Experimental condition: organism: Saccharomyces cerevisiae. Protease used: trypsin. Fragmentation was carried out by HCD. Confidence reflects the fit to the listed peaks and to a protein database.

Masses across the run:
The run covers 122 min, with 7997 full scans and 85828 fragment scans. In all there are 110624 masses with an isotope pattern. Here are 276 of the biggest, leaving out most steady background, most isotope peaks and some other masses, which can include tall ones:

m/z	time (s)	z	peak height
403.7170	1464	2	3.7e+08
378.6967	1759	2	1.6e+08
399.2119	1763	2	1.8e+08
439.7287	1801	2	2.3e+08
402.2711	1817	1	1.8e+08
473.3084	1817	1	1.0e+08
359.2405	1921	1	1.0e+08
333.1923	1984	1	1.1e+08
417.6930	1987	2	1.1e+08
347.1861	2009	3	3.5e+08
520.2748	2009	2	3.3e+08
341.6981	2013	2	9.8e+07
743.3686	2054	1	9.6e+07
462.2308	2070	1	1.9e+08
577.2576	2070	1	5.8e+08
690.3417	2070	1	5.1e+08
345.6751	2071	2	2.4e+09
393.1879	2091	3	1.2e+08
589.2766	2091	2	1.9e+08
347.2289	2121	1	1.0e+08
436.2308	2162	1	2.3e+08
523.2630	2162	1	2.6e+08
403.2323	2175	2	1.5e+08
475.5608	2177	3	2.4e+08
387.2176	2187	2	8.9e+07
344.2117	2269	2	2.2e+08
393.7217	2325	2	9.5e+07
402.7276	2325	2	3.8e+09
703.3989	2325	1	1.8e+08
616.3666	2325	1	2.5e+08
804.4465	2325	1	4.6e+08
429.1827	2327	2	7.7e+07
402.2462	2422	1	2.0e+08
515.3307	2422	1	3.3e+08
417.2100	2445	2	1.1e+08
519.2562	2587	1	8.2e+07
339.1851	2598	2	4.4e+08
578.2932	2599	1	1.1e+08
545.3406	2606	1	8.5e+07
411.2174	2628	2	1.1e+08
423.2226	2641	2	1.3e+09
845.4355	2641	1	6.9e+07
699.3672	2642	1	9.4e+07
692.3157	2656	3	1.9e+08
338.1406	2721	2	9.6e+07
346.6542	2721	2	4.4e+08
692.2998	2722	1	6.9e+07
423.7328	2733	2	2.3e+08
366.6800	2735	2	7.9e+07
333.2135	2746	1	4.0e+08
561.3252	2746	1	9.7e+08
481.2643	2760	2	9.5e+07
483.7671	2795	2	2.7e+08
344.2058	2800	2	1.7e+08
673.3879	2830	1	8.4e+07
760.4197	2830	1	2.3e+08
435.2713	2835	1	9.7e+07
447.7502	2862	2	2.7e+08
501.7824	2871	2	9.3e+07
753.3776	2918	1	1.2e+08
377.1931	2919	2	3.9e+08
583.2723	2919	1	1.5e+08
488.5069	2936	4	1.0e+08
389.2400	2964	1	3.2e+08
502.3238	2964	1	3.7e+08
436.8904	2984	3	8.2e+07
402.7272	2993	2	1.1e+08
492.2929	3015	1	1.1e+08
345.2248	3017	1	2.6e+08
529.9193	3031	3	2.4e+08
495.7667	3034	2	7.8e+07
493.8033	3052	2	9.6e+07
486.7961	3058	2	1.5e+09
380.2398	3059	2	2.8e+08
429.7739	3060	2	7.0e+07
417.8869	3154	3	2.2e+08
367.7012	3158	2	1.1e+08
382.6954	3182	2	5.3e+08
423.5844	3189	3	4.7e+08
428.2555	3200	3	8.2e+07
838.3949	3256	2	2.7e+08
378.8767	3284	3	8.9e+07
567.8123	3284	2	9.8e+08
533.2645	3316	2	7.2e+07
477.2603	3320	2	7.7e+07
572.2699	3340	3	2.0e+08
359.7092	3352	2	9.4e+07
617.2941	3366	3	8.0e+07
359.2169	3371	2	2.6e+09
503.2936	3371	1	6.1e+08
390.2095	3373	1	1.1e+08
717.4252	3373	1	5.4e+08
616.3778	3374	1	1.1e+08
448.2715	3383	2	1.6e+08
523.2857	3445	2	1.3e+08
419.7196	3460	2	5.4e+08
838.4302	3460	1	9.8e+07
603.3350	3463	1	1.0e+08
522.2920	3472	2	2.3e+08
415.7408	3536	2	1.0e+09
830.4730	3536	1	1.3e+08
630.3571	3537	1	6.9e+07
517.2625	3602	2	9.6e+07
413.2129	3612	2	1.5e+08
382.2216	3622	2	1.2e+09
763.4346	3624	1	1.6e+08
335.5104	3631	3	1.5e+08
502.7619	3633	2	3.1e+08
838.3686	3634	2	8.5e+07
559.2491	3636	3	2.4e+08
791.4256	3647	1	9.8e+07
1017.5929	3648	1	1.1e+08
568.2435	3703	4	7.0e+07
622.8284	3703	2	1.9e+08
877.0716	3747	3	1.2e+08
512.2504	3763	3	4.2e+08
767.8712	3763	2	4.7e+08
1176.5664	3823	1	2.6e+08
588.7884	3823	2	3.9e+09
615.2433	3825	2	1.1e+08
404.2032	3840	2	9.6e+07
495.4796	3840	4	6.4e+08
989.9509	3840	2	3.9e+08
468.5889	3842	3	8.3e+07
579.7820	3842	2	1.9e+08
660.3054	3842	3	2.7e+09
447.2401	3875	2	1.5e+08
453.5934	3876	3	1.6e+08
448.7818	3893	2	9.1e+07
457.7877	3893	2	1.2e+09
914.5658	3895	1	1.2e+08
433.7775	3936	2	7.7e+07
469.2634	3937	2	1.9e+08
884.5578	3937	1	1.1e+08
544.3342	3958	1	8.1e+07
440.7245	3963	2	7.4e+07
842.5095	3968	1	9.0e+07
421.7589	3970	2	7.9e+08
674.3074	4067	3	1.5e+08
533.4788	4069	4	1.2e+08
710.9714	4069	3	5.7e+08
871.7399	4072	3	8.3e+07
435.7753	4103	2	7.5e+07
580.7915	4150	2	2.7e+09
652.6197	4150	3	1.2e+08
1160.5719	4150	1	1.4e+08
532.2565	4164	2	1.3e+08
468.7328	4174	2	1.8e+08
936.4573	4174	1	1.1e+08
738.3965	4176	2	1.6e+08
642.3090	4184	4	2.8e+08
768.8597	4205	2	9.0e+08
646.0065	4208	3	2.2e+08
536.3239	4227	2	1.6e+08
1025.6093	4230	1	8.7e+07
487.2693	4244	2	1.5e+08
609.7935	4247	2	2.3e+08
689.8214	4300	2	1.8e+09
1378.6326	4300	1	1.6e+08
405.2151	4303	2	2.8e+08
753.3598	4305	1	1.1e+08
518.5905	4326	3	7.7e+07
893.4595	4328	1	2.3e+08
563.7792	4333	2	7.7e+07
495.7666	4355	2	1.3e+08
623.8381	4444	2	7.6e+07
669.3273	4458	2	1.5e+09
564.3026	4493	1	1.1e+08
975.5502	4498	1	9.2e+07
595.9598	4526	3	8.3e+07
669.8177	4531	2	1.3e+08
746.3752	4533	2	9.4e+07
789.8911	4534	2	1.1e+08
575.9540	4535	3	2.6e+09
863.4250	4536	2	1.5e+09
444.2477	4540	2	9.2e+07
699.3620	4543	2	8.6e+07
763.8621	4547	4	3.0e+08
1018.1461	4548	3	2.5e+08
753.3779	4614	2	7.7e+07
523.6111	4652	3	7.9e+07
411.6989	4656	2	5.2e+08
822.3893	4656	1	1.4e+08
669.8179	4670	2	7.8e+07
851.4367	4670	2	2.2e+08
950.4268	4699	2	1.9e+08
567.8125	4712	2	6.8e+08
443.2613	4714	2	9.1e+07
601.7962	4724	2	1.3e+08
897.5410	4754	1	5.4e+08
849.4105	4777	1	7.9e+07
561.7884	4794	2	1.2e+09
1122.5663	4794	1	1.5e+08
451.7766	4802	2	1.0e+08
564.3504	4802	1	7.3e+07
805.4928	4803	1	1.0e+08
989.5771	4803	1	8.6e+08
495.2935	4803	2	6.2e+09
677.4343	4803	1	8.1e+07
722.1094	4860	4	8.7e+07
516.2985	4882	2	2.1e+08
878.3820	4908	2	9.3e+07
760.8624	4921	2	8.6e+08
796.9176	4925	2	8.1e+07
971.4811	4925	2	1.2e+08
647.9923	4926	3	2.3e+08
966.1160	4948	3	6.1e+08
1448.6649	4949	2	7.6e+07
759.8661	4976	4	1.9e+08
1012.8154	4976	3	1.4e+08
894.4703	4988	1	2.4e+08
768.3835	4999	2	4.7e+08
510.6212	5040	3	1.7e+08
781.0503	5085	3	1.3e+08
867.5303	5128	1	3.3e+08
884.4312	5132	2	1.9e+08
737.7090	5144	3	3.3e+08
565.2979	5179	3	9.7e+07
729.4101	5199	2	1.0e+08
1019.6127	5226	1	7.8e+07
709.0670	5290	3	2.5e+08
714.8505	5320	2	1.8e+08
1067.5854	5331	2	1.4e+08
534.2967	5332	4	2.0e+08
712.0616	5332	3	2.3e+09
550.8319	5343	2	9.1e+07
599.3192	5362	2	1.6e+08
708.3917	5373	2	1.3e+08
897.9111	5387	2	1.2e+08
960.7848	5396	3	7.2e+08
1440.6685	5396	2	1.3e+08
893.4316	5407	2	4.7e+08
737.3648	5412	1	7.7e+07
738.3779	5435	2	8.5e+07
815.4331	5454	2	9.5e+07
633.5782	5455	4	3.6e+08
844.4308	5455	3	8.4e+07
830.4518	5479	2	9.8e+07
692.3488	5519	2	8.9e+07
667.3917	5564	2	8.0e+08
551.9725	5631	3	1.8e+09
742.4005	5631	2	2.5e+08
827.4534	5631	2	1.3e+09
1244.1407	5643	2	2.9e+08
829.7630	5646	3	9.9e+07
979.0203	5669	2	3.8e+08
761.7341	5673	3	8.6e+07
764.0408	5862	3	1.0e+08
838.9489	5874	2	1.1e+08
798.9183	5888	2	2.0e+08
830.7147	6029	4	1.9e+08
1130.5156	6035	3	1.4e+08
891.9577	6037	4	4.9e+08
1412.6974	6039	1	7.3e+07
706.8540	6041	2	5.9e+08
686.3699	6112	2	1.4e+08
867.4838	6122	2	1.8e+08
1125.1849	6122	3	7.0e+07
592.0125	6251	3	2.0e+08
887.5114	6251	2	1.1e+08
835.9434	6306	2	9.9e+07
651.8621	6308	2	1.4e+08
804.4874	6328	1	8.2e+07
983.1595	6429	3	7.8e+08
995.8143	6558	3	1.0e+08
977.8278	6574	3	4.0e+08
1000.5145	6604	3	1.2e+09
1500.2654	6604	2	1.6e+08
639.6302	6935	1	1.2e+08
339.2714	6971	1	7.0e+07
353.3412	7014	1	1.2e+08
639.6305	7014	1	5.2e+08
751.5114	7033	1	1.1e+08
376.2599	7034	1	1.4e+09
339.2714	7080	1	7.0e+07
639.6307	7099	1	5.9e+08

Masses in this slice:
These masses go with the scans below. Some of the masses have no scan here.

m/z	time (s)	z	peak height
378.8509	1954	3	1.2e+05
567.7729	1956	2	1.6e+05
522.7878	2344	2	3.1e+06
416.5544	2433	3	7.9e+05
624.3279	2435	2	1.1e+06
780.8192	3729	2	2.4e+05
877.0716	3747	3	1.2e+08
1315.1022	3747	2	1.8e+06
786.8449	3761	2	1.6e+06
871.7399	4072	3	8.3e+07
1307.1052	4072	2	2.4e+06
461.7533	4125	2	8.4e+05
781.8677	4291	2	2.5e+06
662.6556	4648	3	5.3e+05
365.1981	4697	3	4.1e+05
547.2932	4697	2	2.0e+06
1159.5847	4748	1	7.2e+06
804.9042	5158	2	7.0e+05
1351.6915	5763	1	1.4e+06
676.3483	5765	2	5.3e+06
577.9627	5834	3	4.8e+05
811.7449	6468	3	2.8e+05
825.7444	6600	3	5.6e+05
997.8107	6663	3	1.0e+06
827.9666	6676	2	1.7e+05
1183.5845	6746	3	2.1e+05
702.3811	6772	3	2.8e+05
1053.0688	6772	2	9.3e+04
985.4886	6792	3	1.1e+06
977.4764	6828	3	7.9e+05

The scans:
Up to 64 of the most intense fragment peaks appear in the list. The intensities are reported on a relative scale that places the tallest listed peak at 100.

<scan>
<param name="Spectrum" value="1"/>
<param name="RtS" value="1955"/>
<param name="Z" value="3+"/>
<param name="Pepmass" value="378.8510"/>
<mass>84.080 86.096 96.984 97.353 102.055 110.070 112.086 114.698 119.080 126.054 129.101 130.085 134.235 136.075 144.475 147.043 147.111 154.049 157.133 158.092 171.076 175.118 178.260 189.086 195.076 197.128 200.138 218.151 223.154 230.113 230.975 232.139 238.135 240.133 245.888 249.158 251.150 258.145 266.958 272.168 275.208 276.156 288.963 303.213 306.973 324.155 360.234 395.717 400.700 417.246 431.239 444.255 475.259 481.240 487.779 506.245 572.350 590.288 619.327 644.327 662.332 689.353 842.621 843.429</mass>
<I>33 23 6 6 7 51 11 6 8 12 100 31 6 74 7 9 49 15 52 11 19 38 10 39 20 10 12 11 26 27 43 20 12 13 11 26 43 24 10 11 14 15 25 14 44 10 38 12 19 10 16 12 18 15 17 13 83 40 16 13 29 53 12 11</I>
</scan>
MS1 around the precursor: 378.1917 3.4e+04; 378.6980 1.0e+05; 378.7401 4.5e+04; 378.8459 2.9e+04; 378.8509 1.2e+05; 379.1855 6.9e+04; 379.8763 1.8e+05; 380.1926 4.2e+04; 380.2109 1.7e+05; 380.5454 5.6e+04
Matched peaks: 175.118 -> y1 +R; 232.139 -> y2 +G; 360.234 -> y3 +K; 475.259 -> y4 +D; 238.135 -> y4(2+); 590.288 -> y5 +D; 689.353 -> y6 +V; 158.092 -> y1-17; 400.700 -> y7-17(2+); 189.086 -> a2; 84.080 -> immonium K-17; 102.055 -> immonium E; 112.086 -> immonium R-17
Likeliest peptide: SETQVDDKGR
Estimated confidence: 95%

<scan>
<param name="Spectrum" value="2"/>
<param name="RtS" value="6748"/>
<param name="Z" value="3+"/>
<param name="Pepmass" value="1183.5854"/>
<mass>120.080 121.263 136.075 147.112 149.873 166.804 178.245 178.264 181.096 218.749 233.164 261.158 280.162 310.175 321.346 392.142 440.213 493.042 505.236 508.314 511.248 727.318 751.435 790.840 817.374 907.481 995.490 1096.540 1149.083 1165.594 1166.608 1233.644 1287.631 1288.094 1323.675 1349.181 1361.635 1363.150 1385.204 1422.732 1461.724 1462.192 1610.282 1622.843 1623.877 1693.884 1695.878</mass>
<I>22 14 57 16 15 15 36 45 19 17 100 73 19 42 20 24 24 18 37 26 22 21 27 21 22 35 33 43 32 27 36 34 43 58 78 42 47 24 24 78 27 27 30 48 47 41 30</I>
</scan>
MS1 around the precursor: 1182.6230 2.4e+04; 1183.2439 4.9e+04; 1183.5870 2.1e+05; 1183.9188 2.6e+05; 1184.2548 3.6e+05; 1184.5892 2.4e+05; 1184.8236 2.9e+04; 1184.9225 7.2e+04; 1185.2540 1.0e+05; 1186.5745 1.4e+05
Matched peaks: 147.112 -> y1 +K; 310.175 -> y2 +Y; 508.314 -> y4 +VV; 751.435 -> y6 +KD; 995.490 -> y8 +ED; 1096.540 -> y9 +T; 1323.675 -> y11 +NL; 1422.732 -> y12 +V; 1622.843 -> y14 +SL; 1693.884 -> y15 +A; 1233.644 -> y21(2+); 261.158 -> b2 +LF; 505.236 -> b4 +ED; 233.164 -> a2; 392.142 -> internal FED; 440.213 -> internal LYY; 120.080 -> immonium F; 136.075 -> immonium Y
Likeliest peptide: LFEDYNATEGLYYYLASLVNLTEDKDVVYK
Estimated confidence: 90%

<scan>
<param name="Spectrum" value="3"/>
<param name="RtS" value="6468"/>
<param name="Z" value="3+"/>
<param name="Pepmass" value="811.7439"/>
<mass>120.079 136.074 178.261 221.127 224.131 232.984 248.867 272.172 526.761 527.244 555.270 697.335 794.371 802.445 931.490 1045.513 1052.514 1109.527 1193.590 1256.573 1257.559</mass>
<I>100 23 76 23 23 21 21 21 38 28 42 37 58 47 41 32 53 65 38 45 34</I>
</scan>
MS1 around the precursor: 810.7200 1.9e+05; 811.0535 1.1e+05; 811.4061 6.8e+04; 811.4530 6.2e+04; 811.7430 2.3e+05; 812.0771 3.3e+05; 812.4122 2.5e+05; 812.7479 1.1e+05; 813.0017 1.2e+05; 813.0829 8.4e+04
Matched peaks: 1052.514 -> y9; 526.761 -> y9(2+); 1109.527 -> y10 +G; 555.270 -> y10(2+); 1256.573 -> y11 +F; 931.490 -> b9; 221.127 -> a2; 120.079 -> immonium F
Likeliest peptide: FTLSTINPGFVFGPQM[Oxidation]FADSLK
Estimated confidence: 60%
Competing matches: something unlisted (40%)

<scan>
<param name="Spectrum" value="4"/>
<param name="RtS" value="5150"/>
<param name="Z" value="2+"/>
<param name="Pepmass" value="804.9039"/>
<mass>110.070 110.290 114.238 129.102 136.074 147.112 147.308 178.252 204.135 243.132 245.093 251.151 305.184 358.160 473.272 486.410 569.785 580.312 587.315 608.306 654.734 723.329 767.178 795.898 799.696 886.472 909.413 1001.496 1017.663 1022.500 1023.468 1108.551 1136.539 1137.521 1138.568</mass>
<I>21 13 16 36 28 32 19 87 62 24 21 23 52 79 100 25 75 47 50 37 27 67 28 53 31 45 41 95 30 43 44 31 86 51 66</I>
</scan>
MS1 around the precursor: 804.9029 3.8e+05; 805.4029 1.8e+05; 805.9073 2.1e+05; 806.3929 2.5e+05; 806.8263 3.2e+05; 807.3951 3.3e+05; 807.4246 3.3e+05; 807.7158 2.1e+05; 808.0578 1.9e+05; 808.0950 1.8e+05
Matched peaks: 147.112 -> y1 +K; 204.135 -> y2 +G; 305.184 -> y3 +T; 473.272 -> y5 +PA; 587.315 -> y6 +N; 886.472 -> y8 +WI; 1001.496 -> y9 +D; 1138.568 -> y10 +H; 569.785 -> y10(2+); 243.132 -> b2 +IE; 358.160 -> b3 +D; 608.306 -> b5 +LH; 723.329 -> b6 +D; 909.413 -> b7 +W; 1022.500 -> b8 +I; 1136.539 -> b9 +N; 129.102 -> y1-18; 580.312 -> a5; 795.898 -> p-18(2+); 251.151 -> internal LH; 110.070 -> immonium H
Likeliest peptide: IEDLHDWINPATGK
Estimated confidence: 99%

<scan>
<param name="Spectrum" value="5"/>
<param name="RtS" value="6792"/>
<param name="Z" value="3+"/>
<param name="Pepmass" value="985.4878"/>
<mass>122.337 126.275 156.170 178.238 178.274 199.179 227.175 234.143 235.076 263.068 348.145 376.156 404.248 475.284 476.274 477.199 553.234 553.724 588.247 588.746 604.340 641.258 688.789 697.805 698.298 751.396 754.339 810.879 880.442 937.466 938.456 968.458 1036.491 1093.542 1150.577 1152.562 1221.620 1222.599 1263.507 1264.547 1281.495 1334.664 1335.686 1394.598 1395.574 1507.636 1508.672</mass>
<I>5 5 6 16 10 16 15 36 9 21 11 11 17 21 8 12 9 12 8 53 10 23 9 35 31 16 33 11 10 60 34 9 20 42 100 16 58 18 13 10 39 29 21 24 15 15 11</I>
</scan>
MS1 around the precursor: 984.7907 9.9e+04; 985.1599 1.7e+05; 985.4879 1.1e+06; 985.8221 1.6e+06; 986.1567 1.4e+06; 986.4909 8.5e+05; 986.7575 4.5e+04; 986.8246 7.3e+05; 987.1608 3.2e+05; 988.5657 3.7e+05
Matched peaks: 234.143 -> y2 +SK; 404.248 -> y4 +GI; 475.284 -> y5 +A; 604.340 -> y6 +E; 751.396 -> y7 +F; 880.442 -> y8 +E; 937.466 -> y9 +G; 1093.542 -> y11 +GV; 1150.577 -> y12 +G; 1221.620 -> y13 +A; 263.068 -> b2 +N[+0.9840]M[+15.9949]; 376.156 -> b3 +I; 477.199 -> b4 +T; 1281.495 -> b12; 1394.598 -> b13 +I; 1263.507 -> b12-18; 235.076 -> a2; 199.179 -> internal IL-28; 227.175 -> internal IL
Likeliest peptide: N[+0.9840]M[+15.9949]ITGTSQADC[+71.0371]AILIIAGGVGEFEAGISK
Estimated confidence: 90%

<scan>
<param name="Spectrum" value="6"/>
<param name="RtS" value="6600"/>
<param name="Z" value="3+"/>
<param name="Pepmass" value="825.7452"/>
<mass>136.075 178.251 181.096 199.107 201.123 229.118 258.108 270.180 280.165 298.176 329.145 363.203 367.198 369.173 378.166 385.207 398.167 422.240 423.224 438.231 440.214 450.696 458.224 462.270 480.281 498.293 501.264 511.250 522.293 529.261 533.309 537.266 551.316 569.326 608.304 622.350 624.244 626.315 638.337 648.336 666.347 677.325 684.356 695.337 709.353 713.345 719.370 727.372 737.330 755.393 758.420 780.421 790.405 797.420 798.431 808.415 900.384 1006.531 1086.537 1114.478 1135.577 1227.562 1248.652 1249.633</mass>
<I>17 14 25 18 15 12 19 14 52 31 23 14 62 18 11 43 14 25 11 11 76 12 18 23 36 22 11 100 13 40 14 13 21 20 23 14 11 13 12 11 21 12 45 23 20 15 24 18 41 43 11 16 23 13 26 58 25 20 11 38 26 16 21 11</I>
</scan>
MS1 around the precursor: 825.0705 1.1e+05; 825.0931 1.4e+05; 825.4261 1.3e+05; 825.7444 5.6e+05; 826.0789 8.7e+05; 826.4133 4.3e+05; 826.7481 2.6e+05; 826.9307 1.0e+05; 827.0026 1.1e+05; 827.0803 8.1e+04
Matched peaks: 423.224 -> y3 +FEK; 522.293 -> y4 +V; 758.420 -> y6 +HV; 1006.531 -> y8 +TF; 1135.577 -> y9 +E; 1248.652 -> y10 +L; 900.384 -> b7; 450.696 -> b7(2+); 1114.478 -> b9 +VD; 1227.562 -> b10 +L; 136.075 -> immonium Y
Likeliest peptide: HENNELYVDLLETFHVVFEK
Estimated confidence: 99%

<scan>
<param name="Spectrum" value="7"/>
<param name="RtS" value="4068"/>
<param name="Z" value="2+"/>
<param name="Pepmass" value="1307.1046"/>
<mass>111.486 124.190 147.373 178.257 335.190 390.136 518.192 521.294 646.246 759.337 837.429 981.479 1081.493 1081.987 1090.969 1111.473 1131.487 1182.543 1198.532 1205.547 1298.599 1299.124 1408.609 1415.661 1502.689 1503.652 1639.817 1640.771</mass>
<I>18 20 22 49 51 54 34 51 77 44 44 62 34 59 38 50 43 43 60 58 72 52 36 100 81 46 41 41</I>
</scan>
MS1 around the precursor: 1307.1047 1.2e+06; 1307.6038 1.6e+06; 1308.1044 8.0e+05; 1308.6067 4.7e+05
Matched peaks: 335.190 -> y3 +TSK; 521.294 -> y5 +SV; 837.429 -> y8 +AC[+71.0371]A; 981.479 -> y10 +GS; 1205.547 -> y12 +SH; 1639.817 -> y16; 390.136 -> b3 +[+42.0106]-MES; 518.192 -> b4 +Q; 646.246 -> b5 +Q; 759.337 -> b6 +L; 1111.473 -> b9 +SQH; 1198.532 -> b10 +S; 1081.493 -> b20-18(2+); 1131.487 -> b21-17(2+); 1298.599 -> p-17(2+); 1081.987 -> b20-18(2+) iso1
Likeliest peptide: [+42.0106]-MESQQLSQHSPISHGSAC[+71.0371]ASVTSK
Estimated confidence: 90%

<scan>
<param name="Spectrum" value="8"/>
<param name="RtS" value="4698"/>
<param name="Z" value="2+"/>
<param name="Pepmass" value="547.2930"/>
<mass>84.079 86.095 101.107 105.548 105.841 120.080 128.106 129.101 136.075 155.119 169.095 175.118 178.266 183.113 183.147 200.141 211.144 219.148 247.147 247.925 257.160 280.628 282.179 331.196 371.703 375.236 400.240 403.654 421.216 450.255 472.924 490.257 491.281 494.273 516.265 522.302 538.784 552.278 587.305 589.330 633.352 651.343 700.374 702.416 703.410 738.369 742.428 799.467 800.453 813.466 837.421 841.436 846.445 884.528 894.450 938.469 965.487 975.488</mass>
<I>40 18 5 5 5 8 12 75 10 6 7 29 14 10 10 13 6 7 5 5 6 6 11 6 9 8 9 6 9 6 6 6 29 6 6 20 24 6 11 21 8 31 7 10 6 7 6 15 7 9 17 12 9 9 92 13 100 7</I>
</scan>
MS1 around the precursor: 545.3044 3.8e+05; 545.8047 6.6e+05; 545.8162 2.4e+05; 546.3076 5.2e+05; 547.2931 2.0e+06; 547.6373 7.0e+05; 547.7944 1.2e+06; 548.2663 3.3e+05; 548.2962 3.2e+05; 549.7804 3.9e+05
Matched peaks: 175.118 -> y1 +R; 522.302 -> y4 +AYL; 651.343 -> y5 +E; 837.421 -> y6 +W; 894.450 -> y7 +G; 965.487 -> y8 +A; 200.141 -> b2 +KA; 257.160 -> b3 +G; 183.113 -> b2-17; 101.107 -> a1; 538.784 -> p-17(2+); 84.079 -> immonium K-17; 86.095 -> immonium L/I; 136.075 -> immonium Y
Likeliest peptide: KAGWEAYLR
Estimated confidence: 99%

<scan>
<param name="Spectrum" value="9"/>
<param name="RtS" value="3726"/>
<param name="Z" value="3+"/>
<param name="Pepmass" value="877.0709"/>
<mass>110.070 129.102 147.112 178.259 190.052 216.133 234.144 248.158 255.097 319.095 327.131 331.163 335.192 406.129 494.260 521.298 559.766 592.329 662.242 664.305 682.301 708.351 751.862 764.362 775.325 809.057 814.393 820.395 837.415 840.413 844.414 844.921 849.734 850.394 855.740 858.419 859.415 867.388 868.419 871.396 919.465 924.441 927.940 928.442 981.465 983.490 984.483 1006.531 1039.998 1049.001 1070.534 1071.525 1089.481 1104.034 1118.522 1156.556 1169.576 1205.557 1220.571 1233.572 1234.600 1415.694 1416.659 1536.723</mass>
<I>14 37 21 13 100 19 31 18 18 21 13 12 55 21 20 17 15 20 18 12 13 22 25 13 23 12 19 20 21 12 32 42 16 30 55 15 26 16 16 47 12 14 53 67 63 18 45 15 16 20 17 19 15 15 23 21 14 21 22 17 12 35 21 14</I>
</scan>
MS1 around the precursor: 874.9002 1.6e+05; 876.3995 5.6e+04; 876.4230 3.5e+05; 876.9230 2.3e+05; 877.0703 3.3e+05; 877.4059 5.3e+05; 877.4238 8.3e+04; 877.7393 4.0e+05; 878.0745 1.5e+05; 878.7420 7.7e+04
Against scan 7, the neutral mass is about 16.00 Da heavier. Shared peaks include scan 7's y3, y5, y8, y10 and y12. Shifted by that mass: scan 7's b3 to 406.129, b5 to 662.242, b6 to 775.325.
Matched peaks: 147.112 -> y1 +K; 234.144 -> y2 +S; 335.192 -> y3 +T; 521.298 -> y5 +SV; 592.329 -> y6 +A; 837.415 -> y8 +AC[+71.0371]; 924.441 -> y9 +S; 981.465 -> y10 +G; 1118.522 -> y11 +H; 559.766 -> y11(2+); 1205.557 -> y12 +S; 1415.694 -> y14 +PI; 708.351 -> y14(2+); 751.862 -> y15(2+) +S; 820.395 -> y16(2+) +H; 927.940 -> y18(2+) +SQ; 984.483 -> y19(2+) +L; 1220.571 -> y23(2+); 190.052 -> b1 +[+42.0106]-M[+15.9949]; 319.095 -> b2 +E; 406.129 -> b3 +S; 662.242 -> b5 +QQ; 775.325 -> b6 +L; 129.102 -> y1-18; 216.133 -> y2-18; 1039.998 -> y20-17(2+); 1104.034 -> y21-17(2+); 255.097 -> b2-64; 1089.481 -> b20-18(2+); 855.740 -> p-64(3+); 871.396 -> p-17(3+); 110.070 -> immonium H; 928.442 -> y18(2+) iso1
Likeliest peptide: [+42.0106]-M[+15.9949]ESQQLSQHSPISHGSAC[+71.0371]ASVTSK
Estimated confidence: 90%

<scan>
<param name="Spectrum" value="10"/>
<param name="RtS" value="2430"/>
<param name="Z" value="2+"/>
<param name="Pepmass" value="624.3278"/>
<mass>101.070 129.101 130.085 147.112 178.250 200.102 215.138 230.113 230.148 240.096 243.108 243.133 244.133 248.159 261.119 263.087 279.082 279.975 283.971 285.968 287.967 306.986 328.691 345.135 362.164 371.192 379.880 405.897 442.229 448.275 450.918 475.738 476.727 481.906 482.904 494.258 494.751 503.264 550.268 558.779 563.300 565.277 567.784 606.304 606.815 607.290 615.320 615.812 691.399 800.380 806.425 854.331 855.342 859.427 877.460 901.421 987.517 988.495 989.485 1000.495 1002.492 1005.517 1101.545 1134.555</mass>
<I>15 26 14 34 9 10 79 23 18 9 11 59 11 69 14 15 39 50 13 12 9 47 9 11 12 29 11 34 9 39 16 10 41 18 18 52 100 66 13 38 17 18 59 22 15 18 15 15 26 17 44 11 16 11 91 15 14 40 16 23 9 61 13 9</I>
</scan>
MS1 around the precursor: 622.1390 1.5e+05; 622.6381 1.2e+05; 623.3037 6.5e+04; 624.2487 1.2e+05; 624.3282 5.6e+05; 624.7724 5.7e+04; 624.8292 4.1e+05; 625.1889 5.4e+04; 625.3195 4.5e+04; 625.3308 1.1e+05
Matched peaks: 147.112 -> y1 +K; 248.159 -> y2 +T; 448.275 -> y4 +TV; 563.300 -> y5 +D; 691.399 -> y6 +K; 806.425 -> y7 +D; 877.460 -> y8 +A; 1005.517 -> y9 +Q; 503.264 -> y9(2+); 1134.555 -> y10 +E; 567.784 -> y10(2+); 243.133 -> b2 +LE; 371.192 -> b3 +Q; 442.229 -> b4 +A; 800.380 -> b7 +DKD; 901.421 -> b8 +T; 1000.495 -> b9 +V; 1101.545 -> b10 +T; 129.101 -> y1-18; 130.085 -> y1-17; 230.148 -> y2-18; 987.517 -> y9-18; 988.495 -> y9-17; 494.258 -> y9-18(2+); 494.751 -> y9-17(2+); 558.779 -> y10-18(2+); 215.138 -> a2; 615.320 -> p-18(2+); 615.812 -> p-17(2+); 200.102 -> internal QA; 101.070 -> immonium Q
Likeliest peptide: LEQADKDTVTK
Estimated confidence: 99%

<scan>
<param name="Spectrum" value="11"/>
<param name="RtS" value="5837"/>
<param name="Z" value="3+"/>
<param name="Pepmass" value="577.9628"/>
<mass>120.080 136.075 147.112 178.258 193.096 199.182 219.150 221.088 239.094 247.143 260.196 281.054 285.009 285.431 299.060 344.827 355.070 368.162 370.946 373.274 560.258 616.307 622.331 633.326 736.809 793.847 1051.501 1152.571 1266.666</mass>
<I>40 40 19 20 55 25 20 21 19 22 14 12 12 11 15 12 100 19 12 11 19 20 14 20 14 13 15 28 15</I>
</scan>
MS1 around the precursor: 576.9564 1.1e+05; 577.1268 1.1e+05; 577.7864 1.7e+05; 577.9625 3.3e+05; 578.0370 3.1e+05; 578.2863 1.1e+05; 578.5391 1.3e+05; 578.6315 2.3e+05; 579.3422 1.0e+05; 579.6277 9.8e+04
Matched peaks: 147.112 -> y1 +K; 1051.501 -> y8; 1152.571 -> y9 +T; 633.326 -> y10(2+) +L; 221.088 -> b2 +GY; 368.162 -> b3 +F; 193.096 -> a2; 120.080 -> immonium F; 136.075 -> immonium Y
Likeliest peptide: GYFVLTTNYLHEFK
Estimated confidence: 90%

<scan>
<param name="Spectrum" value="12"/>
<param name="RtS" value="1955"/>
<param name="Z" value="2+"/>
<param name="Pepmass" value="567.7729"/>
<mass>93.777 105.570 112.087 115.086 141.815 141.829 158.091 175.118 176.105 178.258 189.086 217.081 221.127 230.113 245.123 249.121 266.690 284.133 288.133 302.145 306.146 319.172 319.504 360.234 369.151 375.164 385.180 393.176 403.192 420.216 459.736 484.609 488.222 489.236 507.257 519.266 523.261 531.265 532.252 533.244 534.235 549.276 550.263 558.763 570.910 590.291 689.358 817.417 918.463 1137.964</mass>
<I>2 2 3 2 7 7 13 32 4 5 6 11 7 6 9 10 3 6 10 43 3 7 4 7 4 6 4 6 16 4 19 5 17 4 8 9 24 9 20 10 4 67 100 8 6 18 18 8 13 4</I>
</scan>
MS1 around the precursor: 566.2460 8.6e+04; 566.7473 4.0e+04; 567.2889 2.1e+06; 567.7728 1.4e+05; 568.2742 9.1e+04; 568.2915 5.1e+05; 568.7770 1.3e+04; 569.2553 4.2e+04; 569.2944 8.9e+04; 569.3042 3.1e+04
Same neutral mass as scan 1, at another charge and at about the same time. The peaks in common include scan 1's y1, y3, y5 and y6.
Matched peaks: 175.118 -> y1 +R; 360.234 -> y3 +KG; 590.291 -> y5 +DD; 689.358 -> y6 +V; 817.417 -> y7 +Q; 918.463 -> y8 +T; 459.736 -> y8(2+); 217.081 -> b2 +SE; 158.091 -> y1-17; 189.086 -> a2; 558.763 -> p-18(2+); 112.087 -> immonium R-17
Likeliest peptide: SETQVDDKGR
Estimated confidence: 99%

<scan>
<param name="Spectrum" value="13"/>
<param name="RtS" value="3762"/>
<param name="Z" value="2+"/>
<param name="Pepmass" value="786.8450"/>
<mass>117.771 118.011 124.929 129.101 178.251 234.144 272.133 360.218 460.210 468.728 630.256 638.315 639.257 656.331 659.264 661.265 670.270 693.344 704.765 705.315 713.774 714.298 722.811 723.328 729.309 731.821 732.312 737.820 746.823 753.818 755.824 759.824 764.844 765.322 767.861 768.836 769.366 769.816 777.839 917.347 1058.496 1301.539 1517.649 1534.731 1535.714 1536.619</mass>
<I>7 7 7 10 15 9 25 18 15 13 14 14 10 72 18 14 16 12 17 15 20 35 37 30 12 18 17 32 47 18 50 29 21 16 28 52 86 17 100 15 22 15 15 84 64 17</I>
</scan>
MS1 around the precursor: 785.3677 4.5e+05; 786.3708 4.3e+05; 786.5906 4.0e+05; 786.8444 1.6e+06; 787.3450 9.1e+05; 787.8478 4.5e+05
Matched peaks: 234.144 -> y2 +SK; 917.347 -> y8; 1301.539 -> y12; 272.133 -> b2 +RD; 656.331 -> b6; 1058.496 -> b10; 670.270 -> b12(2+) +QD[Cation:Ca]; 713.774 -> b13(2+) +S; 129.101 -> y1-18; 638.315 -> b6-18; 661.265 -> b12-18(2+); 777.839 -> p-18(2+)
Likeliest peptide: RDGVLDSVTDQDSK and a calcium ion in place of two protons (+37.947 Da), position not fixed by the fragments
Estimated confidence: 30%
Competing matches: something unlisted (70%)

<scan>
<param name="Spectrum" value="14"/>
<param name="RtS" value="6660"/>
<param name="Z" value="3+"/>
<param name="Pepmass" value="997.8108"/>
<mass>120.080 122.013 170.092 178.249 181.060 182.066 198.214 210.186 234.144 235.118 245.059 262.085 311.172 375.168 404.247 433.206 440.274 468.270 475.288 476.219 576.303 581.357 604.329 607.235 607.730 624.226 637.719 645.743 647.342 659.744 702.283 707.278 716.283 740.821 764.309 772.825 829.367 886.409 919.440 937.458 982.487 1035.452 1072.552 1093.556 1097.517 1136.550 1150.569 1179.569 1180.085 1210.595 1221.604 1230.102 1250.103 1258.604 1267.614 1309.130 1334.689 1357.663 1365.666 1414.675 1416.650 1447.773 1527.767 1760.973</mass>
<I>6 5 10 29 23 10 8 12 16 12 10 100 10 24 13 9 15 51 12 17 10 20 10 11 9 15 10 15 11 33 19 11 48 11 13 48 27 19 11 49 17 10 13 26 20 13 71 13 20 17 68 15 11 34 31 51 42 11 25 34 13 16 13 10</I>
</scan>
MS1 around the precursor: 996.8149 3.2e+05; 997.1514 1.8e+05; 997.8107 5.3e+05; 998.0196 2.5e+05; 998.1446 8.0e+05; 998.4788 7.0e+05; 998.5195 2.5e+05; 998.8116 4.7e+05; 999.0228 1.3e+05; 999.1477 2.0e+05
Matched peaks: 234.144 -> y2 +SK; 404.247 -> y4 +GI; 475.288 -> y5 +A; 604.329 -> y6 +E; 937.458 -> y9 +GEF; 1093.556 -> y11 +GV; 1150.569 -> y12 +G; 1221.604 -> y13 +A; 1334.689 -> y14 +I; 1447.773 -> y15 +I; 1179.569 -> y23(2+); 1230.102 -> y24(2+) +T; 1258.604 -> y25(2+) +G; 1309.130 -> y26(2+) +T; 1365.666 -> y27(2+) +I; 262.085 -> b2 +NM[+15.9949]; 375.168 -> b3 +I; 476.219 -> b4 +T; 919.440 -> y9-18; 1250.103 -> y25-17(2+); 245.059 -> b2-17; 311.172 -> b3-64; 433.206 -> internal VGEF; 120.080 -> immonium F
Likeliest peptide: NM[Oxidation]ITGTSQADC[Propionamide]AILIIAGGVGEFEAGISK with a potassium ion in place of a proton (+37.956 Da) (unlocalised)
Estimated confidence: 40%
Competing matches: something unlisted (60%)

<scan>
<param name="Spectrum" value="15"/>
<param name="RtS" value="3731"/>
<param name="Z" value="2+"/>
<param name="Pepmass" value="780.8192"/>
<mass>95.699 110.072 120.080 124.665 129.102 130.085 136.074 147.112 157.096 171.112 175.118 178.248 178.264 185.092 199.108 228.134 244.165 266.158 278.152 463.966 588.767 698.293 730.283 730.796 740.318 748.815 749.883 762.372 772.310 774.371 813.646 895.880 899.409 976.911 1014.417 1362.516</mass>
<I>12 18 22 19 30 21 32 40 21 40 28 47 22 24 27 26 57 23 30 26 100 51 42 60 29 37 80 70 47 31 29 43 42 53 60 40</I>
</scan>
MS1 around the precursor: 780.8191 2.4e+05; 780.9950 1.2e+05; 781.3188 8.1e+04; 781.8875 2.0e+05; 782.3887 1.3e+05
Matched peaks: 147.112 -> y1 +K; 278.152 -> y2 +M; 1014.417 -> y9; 1362.516 -> y12 +SNM[Oxidation]; 730.283 -> y13(2+) +P; 199.108 -> b2 +TP; 129.102 -> y1-18; 130.085 -> y1-17; 698.293 -> y13-64(2+); 171.112 -> a2; 748.815 -> p-64(2+); 772.310 -> p-17(2+); 120.080 -> immonium F
Likeliest peptide: TPSNM[Oxidation]DDNTSGFMK
Estimated confidence: 90%

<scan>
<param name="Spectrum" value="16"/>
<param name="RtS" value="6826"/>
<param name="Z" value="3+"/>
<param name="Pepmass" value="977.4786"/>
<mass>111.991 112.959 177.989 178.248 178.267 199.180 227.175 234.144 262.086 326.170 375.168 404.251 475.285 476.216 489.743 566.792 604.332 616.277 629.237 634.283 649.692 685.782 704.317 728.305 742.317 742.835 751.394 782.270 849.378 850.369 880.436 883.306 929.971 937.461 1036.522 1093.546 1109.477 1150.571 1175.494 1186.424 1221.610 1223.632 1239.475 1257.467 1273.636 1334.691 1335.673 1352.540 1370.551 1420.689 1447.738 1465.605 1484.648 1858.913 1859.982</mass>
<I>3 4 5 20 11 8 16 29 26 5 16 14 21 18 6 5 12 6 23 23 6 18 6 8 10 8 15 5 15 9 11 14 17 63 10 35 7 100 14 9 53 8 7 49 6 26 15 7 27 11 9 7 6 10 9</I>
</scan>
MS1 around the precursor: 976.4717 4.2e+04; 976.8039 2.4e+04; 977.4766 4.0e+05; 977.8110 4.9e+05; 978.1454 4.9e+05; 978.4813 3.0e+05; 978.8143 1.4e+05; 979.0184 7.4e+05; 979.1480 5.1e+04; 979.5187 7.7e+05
Matched peaks: 234.144 -> y2 +SK; 404.251 -> y4 +GI; 475.285 -> y5 +A; 604.332 -> y6 +E; 751.394 -> y7 +F; 880.436 -> y8 +E; 937.461 -> y9 +G; 1036.522 -> y10 +V; 1093.546 -> y11 +G; 1150.571 -> y12 +G; 1221.610 -> y13 +A; 1334.691 -> y14 +I; 262.086 -> b2 +NM[+15.9949]; 375.168 -> b3 +I; 476.216 -> b4 +T; 634.283 -> b6 +GT; 849.378 -> b8 +SQ; 1186.424 -> b11 +ADC[+47.9847]; 1257.467 -> b12 +A; 1370.551 -> b13 +I; 616.277 -> b6-18; 1352.540 -> b13-18; 199.180 -> internal IL-28; 227.175 -> internal IL
Likeliest peptide: NM[+15.9949]ITGTSQADC[+47.9847]AILIIAGGVGEFEAGISK
Estimated confidence: 40%
Competing matches: something unlisted (60%)

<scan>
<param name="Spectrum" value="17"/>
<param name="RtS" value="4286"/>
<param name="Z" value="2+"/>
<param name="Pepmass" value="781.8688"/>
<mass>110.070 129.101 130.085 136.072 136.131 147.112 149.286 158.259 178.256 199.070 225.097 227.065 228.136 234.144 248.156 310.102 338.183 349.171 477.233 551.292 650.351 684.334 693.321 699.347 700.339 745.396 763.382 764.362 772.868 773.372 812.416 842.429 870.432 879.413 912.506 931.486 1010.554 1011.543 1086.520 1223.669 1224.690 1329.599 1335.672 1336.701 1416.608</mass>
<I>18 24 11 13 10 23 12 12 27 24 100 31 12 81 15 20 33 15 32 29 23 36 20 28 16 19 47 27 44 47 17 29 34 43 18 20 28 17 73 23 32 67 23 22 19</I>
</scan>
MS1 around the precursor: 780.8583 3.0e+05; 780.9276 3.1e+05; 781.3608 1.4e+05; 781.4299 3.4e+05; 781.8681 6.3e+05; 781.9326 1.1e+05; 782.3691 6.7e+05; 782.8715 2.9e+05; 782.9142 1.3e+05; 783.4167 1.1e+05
Matched peaks: 147.112 -> y1 +K; 234.144 -> y2 +S; 349.171 -> y3 +D; 477.233 -> y4 +Q; 879.413 -> y8; 684.334 -> b6; 870.432 -> b8 +SV; 1086.520 -> b10 +TD; 1329.599 -> b12 +QD; 1416.608 -> b13 +S; 130.085 -> y1-17; 551.292 -> b5-18; 772.868 -> p-18(2+); 773.372 -> p-18(2+) iso1
Likeliest peptide: [Formyl]-RDGVLDSVTDQDSK
Estimated confidence: 30%
Competing matches: something unlisted (70%)

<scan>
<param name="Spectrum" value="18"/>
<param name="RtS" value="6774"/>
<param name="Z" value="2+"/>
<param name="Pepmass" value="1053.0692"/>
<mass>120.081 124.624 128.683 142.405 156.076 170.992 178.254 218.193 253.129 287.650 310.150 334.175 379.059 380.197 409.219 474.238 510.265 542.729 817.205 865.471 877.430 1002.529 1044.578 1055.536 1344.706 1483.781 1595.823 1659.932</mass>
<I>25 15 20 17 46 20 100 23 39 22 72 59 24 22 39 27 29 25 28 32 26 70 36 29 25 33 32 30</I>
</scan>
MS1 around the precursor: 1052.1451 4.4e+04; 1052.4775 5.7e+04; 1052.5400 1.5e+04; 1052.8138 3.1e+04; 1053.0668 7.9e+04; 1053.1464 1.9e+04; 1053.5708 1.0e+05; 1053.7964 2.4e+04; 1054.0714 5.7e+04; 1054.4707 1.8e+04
Matched peaks: 156.076 -> y1 +H; 253.129 -> y2 +P; 310.150 -> y3 +G; 409.219 -> y4 +V; 510.265 -> y5 +T; 865.471 -> y8 +EII; 1002.529 -> y9 +H; 334.175 -> b3 +YGI; 877.430 -> b8
Likeliest peptide: YGILSIDDLIHEIITVGPH
Estimated confidence: 99%

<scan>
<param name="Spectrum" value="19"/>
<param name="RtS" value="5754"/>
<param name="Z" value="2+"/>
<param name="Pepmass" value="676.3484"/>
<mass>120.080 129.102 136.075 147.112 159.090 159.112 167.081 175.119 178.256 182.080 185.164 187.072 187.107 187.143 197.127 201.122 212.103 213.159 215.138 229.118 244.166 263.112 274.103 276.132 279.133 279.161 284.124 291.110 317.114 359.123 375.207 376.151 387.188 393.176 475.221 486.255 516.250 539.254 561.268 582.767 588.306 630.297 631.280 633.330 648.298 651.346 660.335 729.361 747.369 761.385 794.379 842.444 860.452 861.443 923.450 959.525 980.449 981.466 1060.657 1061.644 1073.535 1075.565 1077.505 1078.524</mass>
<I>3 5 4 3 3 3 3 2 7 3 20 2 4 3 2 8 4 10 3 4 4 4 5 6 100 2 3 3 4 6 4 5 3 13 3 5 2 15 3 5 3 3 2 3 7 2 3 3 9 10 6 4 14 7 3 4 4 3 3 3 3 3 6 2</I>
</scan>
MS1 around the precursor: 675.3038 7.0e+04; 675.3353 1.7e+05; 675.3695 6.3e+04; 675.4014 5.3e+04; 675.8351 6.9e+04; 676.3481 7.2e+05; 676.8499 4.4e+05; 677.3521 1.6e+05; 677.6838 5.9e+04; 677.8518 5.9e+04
Matched peaks: 182.080 -> y1 +Y; 279.133 -> y2 +P; 393.176 -> y3 +N; 213.159 -> b2 +VL; 486.255 -> b5 +SGE; 633.330 -> b6 +F; 761.385 -> b7 +Q; 860.452 -> b8 +V; 959.525 -> b9 +V; 376.151 -> y3-17; 475.221 -> y4-17; 842.444 -> b8-18; 185.164 -> a2; 187.072 -> internal GE; 201.122 -> internal LS; 212.103 -> internal NP; 274.103 -> internal SGE; 276.132 -> internal FQ; 387.188 -> internal LSGE; 120.080 -> immonium F; 136.075 -> immonium Y
Likeliest peptide: VLSGEFQVVNPY
Estimated confidence: 99%

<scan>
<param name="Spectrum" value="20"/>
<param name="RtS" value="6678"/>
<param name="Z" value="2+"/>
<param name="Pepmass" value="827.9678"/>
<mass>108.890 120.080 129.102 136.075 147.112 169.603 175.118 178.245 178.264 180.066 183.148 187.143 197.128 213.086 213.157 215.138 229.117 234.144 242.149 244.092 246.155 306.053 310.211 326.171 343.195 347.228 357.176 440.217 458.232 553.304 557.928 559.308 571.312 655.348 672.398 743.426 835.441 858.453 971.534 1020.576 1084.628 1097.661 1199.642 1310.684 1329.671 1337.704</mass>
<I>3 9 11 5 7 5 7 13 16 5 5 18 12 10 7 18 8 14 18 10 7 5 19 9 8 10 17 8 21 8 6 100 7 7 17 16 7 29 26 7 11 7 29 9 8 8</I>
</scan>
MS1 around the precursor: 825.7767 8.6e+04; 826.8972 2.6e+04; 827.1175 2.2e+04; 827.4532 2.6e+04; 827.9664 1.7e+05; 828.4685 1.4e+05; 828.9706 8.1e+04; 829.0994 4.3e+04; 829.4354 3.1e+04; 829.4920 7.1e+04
Matched peaks: 147.112 -> y1 +K; 234.144 -> y2 +S; 347.228 -> y3 +I; 559.308 -> y5 +PD; 672.398 -> y6 +I; 743.426 -> y7 +A; 858.453 -> y8 +D; 971.534 -> y9 +L; 1084.628 -> y10 +L; 1199.642 -> y11 +D; 215.138 -> b2 +LT; 571.312 -> b5 +IQD; 129.102 -> y1-18; 1310.684 -> y12-17; 655.348 -> y12-18(2+); 197.128 -> b2-18; 310.211 -> b3-18; 187.143 -> a2; 213.086 -> internal PD; 229.117 -> internal DL; 242.149 -> internal IQ; 244.092 -> internal QD; 326.171 -> internal IPD; 343.195 -> internal TIQ; 357.176 -> internal IQD
Likeliest peptide: LTIQDLLDAIPDISK
Estimated confidence: 99%

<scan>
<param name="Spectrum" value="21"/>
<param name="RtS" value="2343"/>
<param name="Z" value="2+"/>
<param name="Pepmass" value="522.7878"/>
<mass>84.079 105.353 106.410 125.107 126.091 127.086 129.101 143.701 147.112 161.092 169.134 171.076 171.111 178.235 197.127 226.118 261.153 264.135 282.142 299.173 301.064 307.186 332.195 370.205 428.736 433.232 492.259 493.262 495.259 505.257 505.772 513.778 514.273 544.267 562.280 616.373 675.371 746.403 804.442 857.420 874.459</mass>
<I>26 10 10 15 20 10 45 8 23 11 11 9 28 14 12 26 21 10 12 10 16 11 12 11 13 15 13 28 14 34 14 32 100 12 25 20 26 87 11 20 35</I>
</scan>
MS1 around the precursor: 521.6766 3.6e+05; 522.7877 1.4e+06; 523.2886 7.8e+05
Matched peaks: 147.112 -> y1 +K; 261.153 -> y2 +N; 332.195 -> y3 +A; 433.232 -> y4 +T; 562.280 -> y5 +E; 675.371 -> y6 +I; 746.403 -> y7 +A; 874.459 -> y8 +Q; 171.111 -> b1 +[Acetyl]-K; 299.173 -> b2 +Q; 370.205 -> b3 +A; 129.101 -> y1-18; 544.267 -> y5-18; 857.420 -> y8-17; 428.736 -> y8-18(2+); 282.142 -> b2-17; 513.778 -> p-18(2+); 514.273 -> p-17(2+); 84.079 -> immonium K-17
Likeliest peptide: [Acetyl]-KQAIETANK
Estimated confidence: 85%
Competing matches: something unlisted (15%)

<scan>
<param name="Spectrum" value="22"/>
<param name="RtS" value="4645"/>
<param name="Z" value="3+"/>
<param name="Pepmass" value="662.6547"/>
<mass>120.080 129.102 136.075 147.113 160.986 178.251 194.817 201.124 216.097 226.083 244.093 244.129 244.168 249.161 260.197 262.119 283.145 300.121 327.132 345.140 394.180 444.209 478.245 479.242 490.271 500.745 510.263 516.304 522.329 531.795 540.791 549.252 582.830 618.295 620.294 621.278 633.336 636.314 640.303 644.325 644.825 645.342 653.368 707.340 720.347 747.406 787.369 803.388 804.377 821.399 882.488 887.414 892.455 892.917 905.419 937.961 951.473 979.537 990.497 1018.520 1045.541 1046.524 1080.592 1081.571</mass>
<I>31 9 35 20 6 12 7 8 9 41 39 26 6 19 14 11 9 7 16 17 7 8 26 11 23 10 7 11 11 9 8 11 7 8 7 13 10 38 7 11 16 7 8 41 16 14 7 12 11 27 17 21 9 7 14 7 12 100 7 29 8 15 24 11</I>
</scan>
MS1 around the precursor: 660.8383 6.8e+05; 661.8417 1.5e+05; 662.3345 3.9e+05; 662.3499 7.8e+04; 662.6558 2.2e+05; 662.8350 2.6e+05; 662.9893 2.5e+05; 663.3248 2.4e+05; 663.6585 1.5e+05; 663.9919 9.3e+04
Matched peaks: 244.129 -> y2 +PQ; 478.245 -> y4 +PH; 636.314 -> y6 +GT; 707.340 -> y7 +A; 821.399 -> y8 +N; 1081.571 -> y10 +LF; 549.252 -> b4; 620.294 -> b5 +A; 804.377 -> b7 +SP; 905.419 -> b8 +T; 1018.520 -> b9 +L; 640.303 -> b11(2+) +FN; 803.388 -> b15(2+); 618.295 -> y6-18; 394.180 -> b3-18; 887.414 -> b8-18; 444.209 -> b8-18(2+); 500.745 -> b9-18(2+); 283.145 -> a2; 120.080 -> immonium F; 136.075 -> immonium Y
Likeliest peptide: YFTHASPTLFNAGTPHPQ
Estimated confidence: 99%

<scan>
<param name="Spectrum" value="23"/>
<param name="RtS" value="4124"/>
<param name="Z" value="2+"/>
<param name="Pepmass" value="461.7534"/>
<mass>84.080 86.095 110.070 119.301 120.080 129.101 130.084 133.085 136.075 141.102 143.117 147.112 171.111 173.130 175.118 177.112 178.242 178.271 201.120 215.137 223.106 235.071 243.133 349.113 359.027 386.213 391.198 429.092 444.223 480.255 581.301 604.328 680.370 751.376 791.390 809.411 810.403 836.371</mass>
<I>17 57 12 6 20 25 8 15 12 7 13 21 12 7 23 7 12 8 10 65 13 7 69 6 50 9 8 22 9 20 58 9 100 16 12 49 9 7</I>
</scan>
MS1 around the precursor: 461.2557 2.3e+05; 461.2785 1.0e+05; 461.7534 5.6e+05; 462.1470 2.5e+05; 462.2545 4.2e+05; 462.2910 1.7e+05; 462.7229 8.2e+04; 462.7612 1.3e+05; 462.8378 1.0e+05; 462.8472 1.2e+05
Matched peaks: 175.118 -> y1 +R; 480.255 -> y4 +GTF; 581.301 -> y5 +T; 680.370 -> y6 +V; 809.411 -> y7 +E; 243.133 -> b2 +IE; 215.137 -> a2; 201.120 -> internal VT; 86.095 -> immonium L/I; 120.080 -> immonium F
Likeliest peptide: IEVTGTFR
Estimated confidence: 99%

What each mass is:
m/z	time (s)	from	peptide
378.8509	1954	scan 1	SETQVDDKGR
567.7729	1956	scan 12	SETQVDDKGR
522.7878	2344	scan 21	[Acetyl]-KQAIETANK
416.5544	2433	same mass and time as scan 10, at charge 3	LEQADKDTVTK
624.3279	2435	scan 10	LEQADKDTVTK
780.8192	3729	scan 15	TPSNM[Oxidation]DDNTSGFMK
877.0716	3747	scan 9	[+42.0106]-M[+15.9949]ESQQLSQHSPISHGSAC[+71.0371]ASVTSK
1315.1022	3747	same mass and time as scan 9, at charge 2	[+42.0106]-M[+15.9949]ESQQLSQHSPISHGSAC[+71.0371]ASVTSK
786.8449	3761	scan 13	RDGVLDSVTDQDSK with a calcium ion in place of two protons (+37.947 Da); the site is not settled (only a guess)
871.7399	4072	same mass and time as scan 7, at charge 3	[+42.0106]-MESQQLSQHSPISHGSAC[+71.0371]ASVTSK
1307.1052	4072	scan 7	[+42.0106]-MESQQLSQHSPISHGSAC[+71.0371]ASVTSK
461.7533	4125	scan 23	IEVTGTFR
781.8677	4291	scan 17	[Formyl]-RDGVLDSVTDQDSK (only a guess)
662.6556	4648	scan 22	YFTHASPTLFNAGTPHPQ
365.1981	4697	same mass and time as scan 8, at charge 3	KAGWEAYLR
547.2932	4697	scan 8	KAGWEAYLR
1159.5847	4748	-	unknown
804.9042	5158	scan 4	IEDLHDWINPATGK
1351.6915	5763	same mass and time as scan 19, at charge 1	VLSGEFQVVNPY
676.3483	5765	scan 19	VLSGEFQVVNPY
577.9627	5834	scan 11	GYFVLTTNYLHEFK
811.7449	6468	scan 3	FTLSTINPGFVFGPQM[Oxidation]FADSLK (uncertain)
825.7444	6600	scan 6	HENNELYVDLLETFHVVFEK
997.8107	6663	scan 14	NM[Oxidation]ITGTSQADC[Propionamide]AILIIAGGVGEFEAGISK with a potassium ion in place of a proton (+37.956 Da); the site is not settled (only a guess)
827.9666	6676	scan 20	LTIQDLLDAIPDISK
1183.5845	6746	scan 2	LFEDYNATEGLYYYLASLVNLTEDKDVVYK
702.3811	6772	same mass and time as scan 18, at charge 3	YGILSIDDLIHEIITVGPH
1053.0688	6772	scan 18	YGILSIDDLIHEIITVGPH
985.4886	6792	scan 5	N[+0.9840]M[+15.9949]ITGTSQADC[+71.0371]AILIIAGGVGEFEAGISK
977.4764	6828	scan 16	NM[+15.9949]ITGTSQADC[+47.9847]AILIIAGGVGEFEAGISK (only a guess)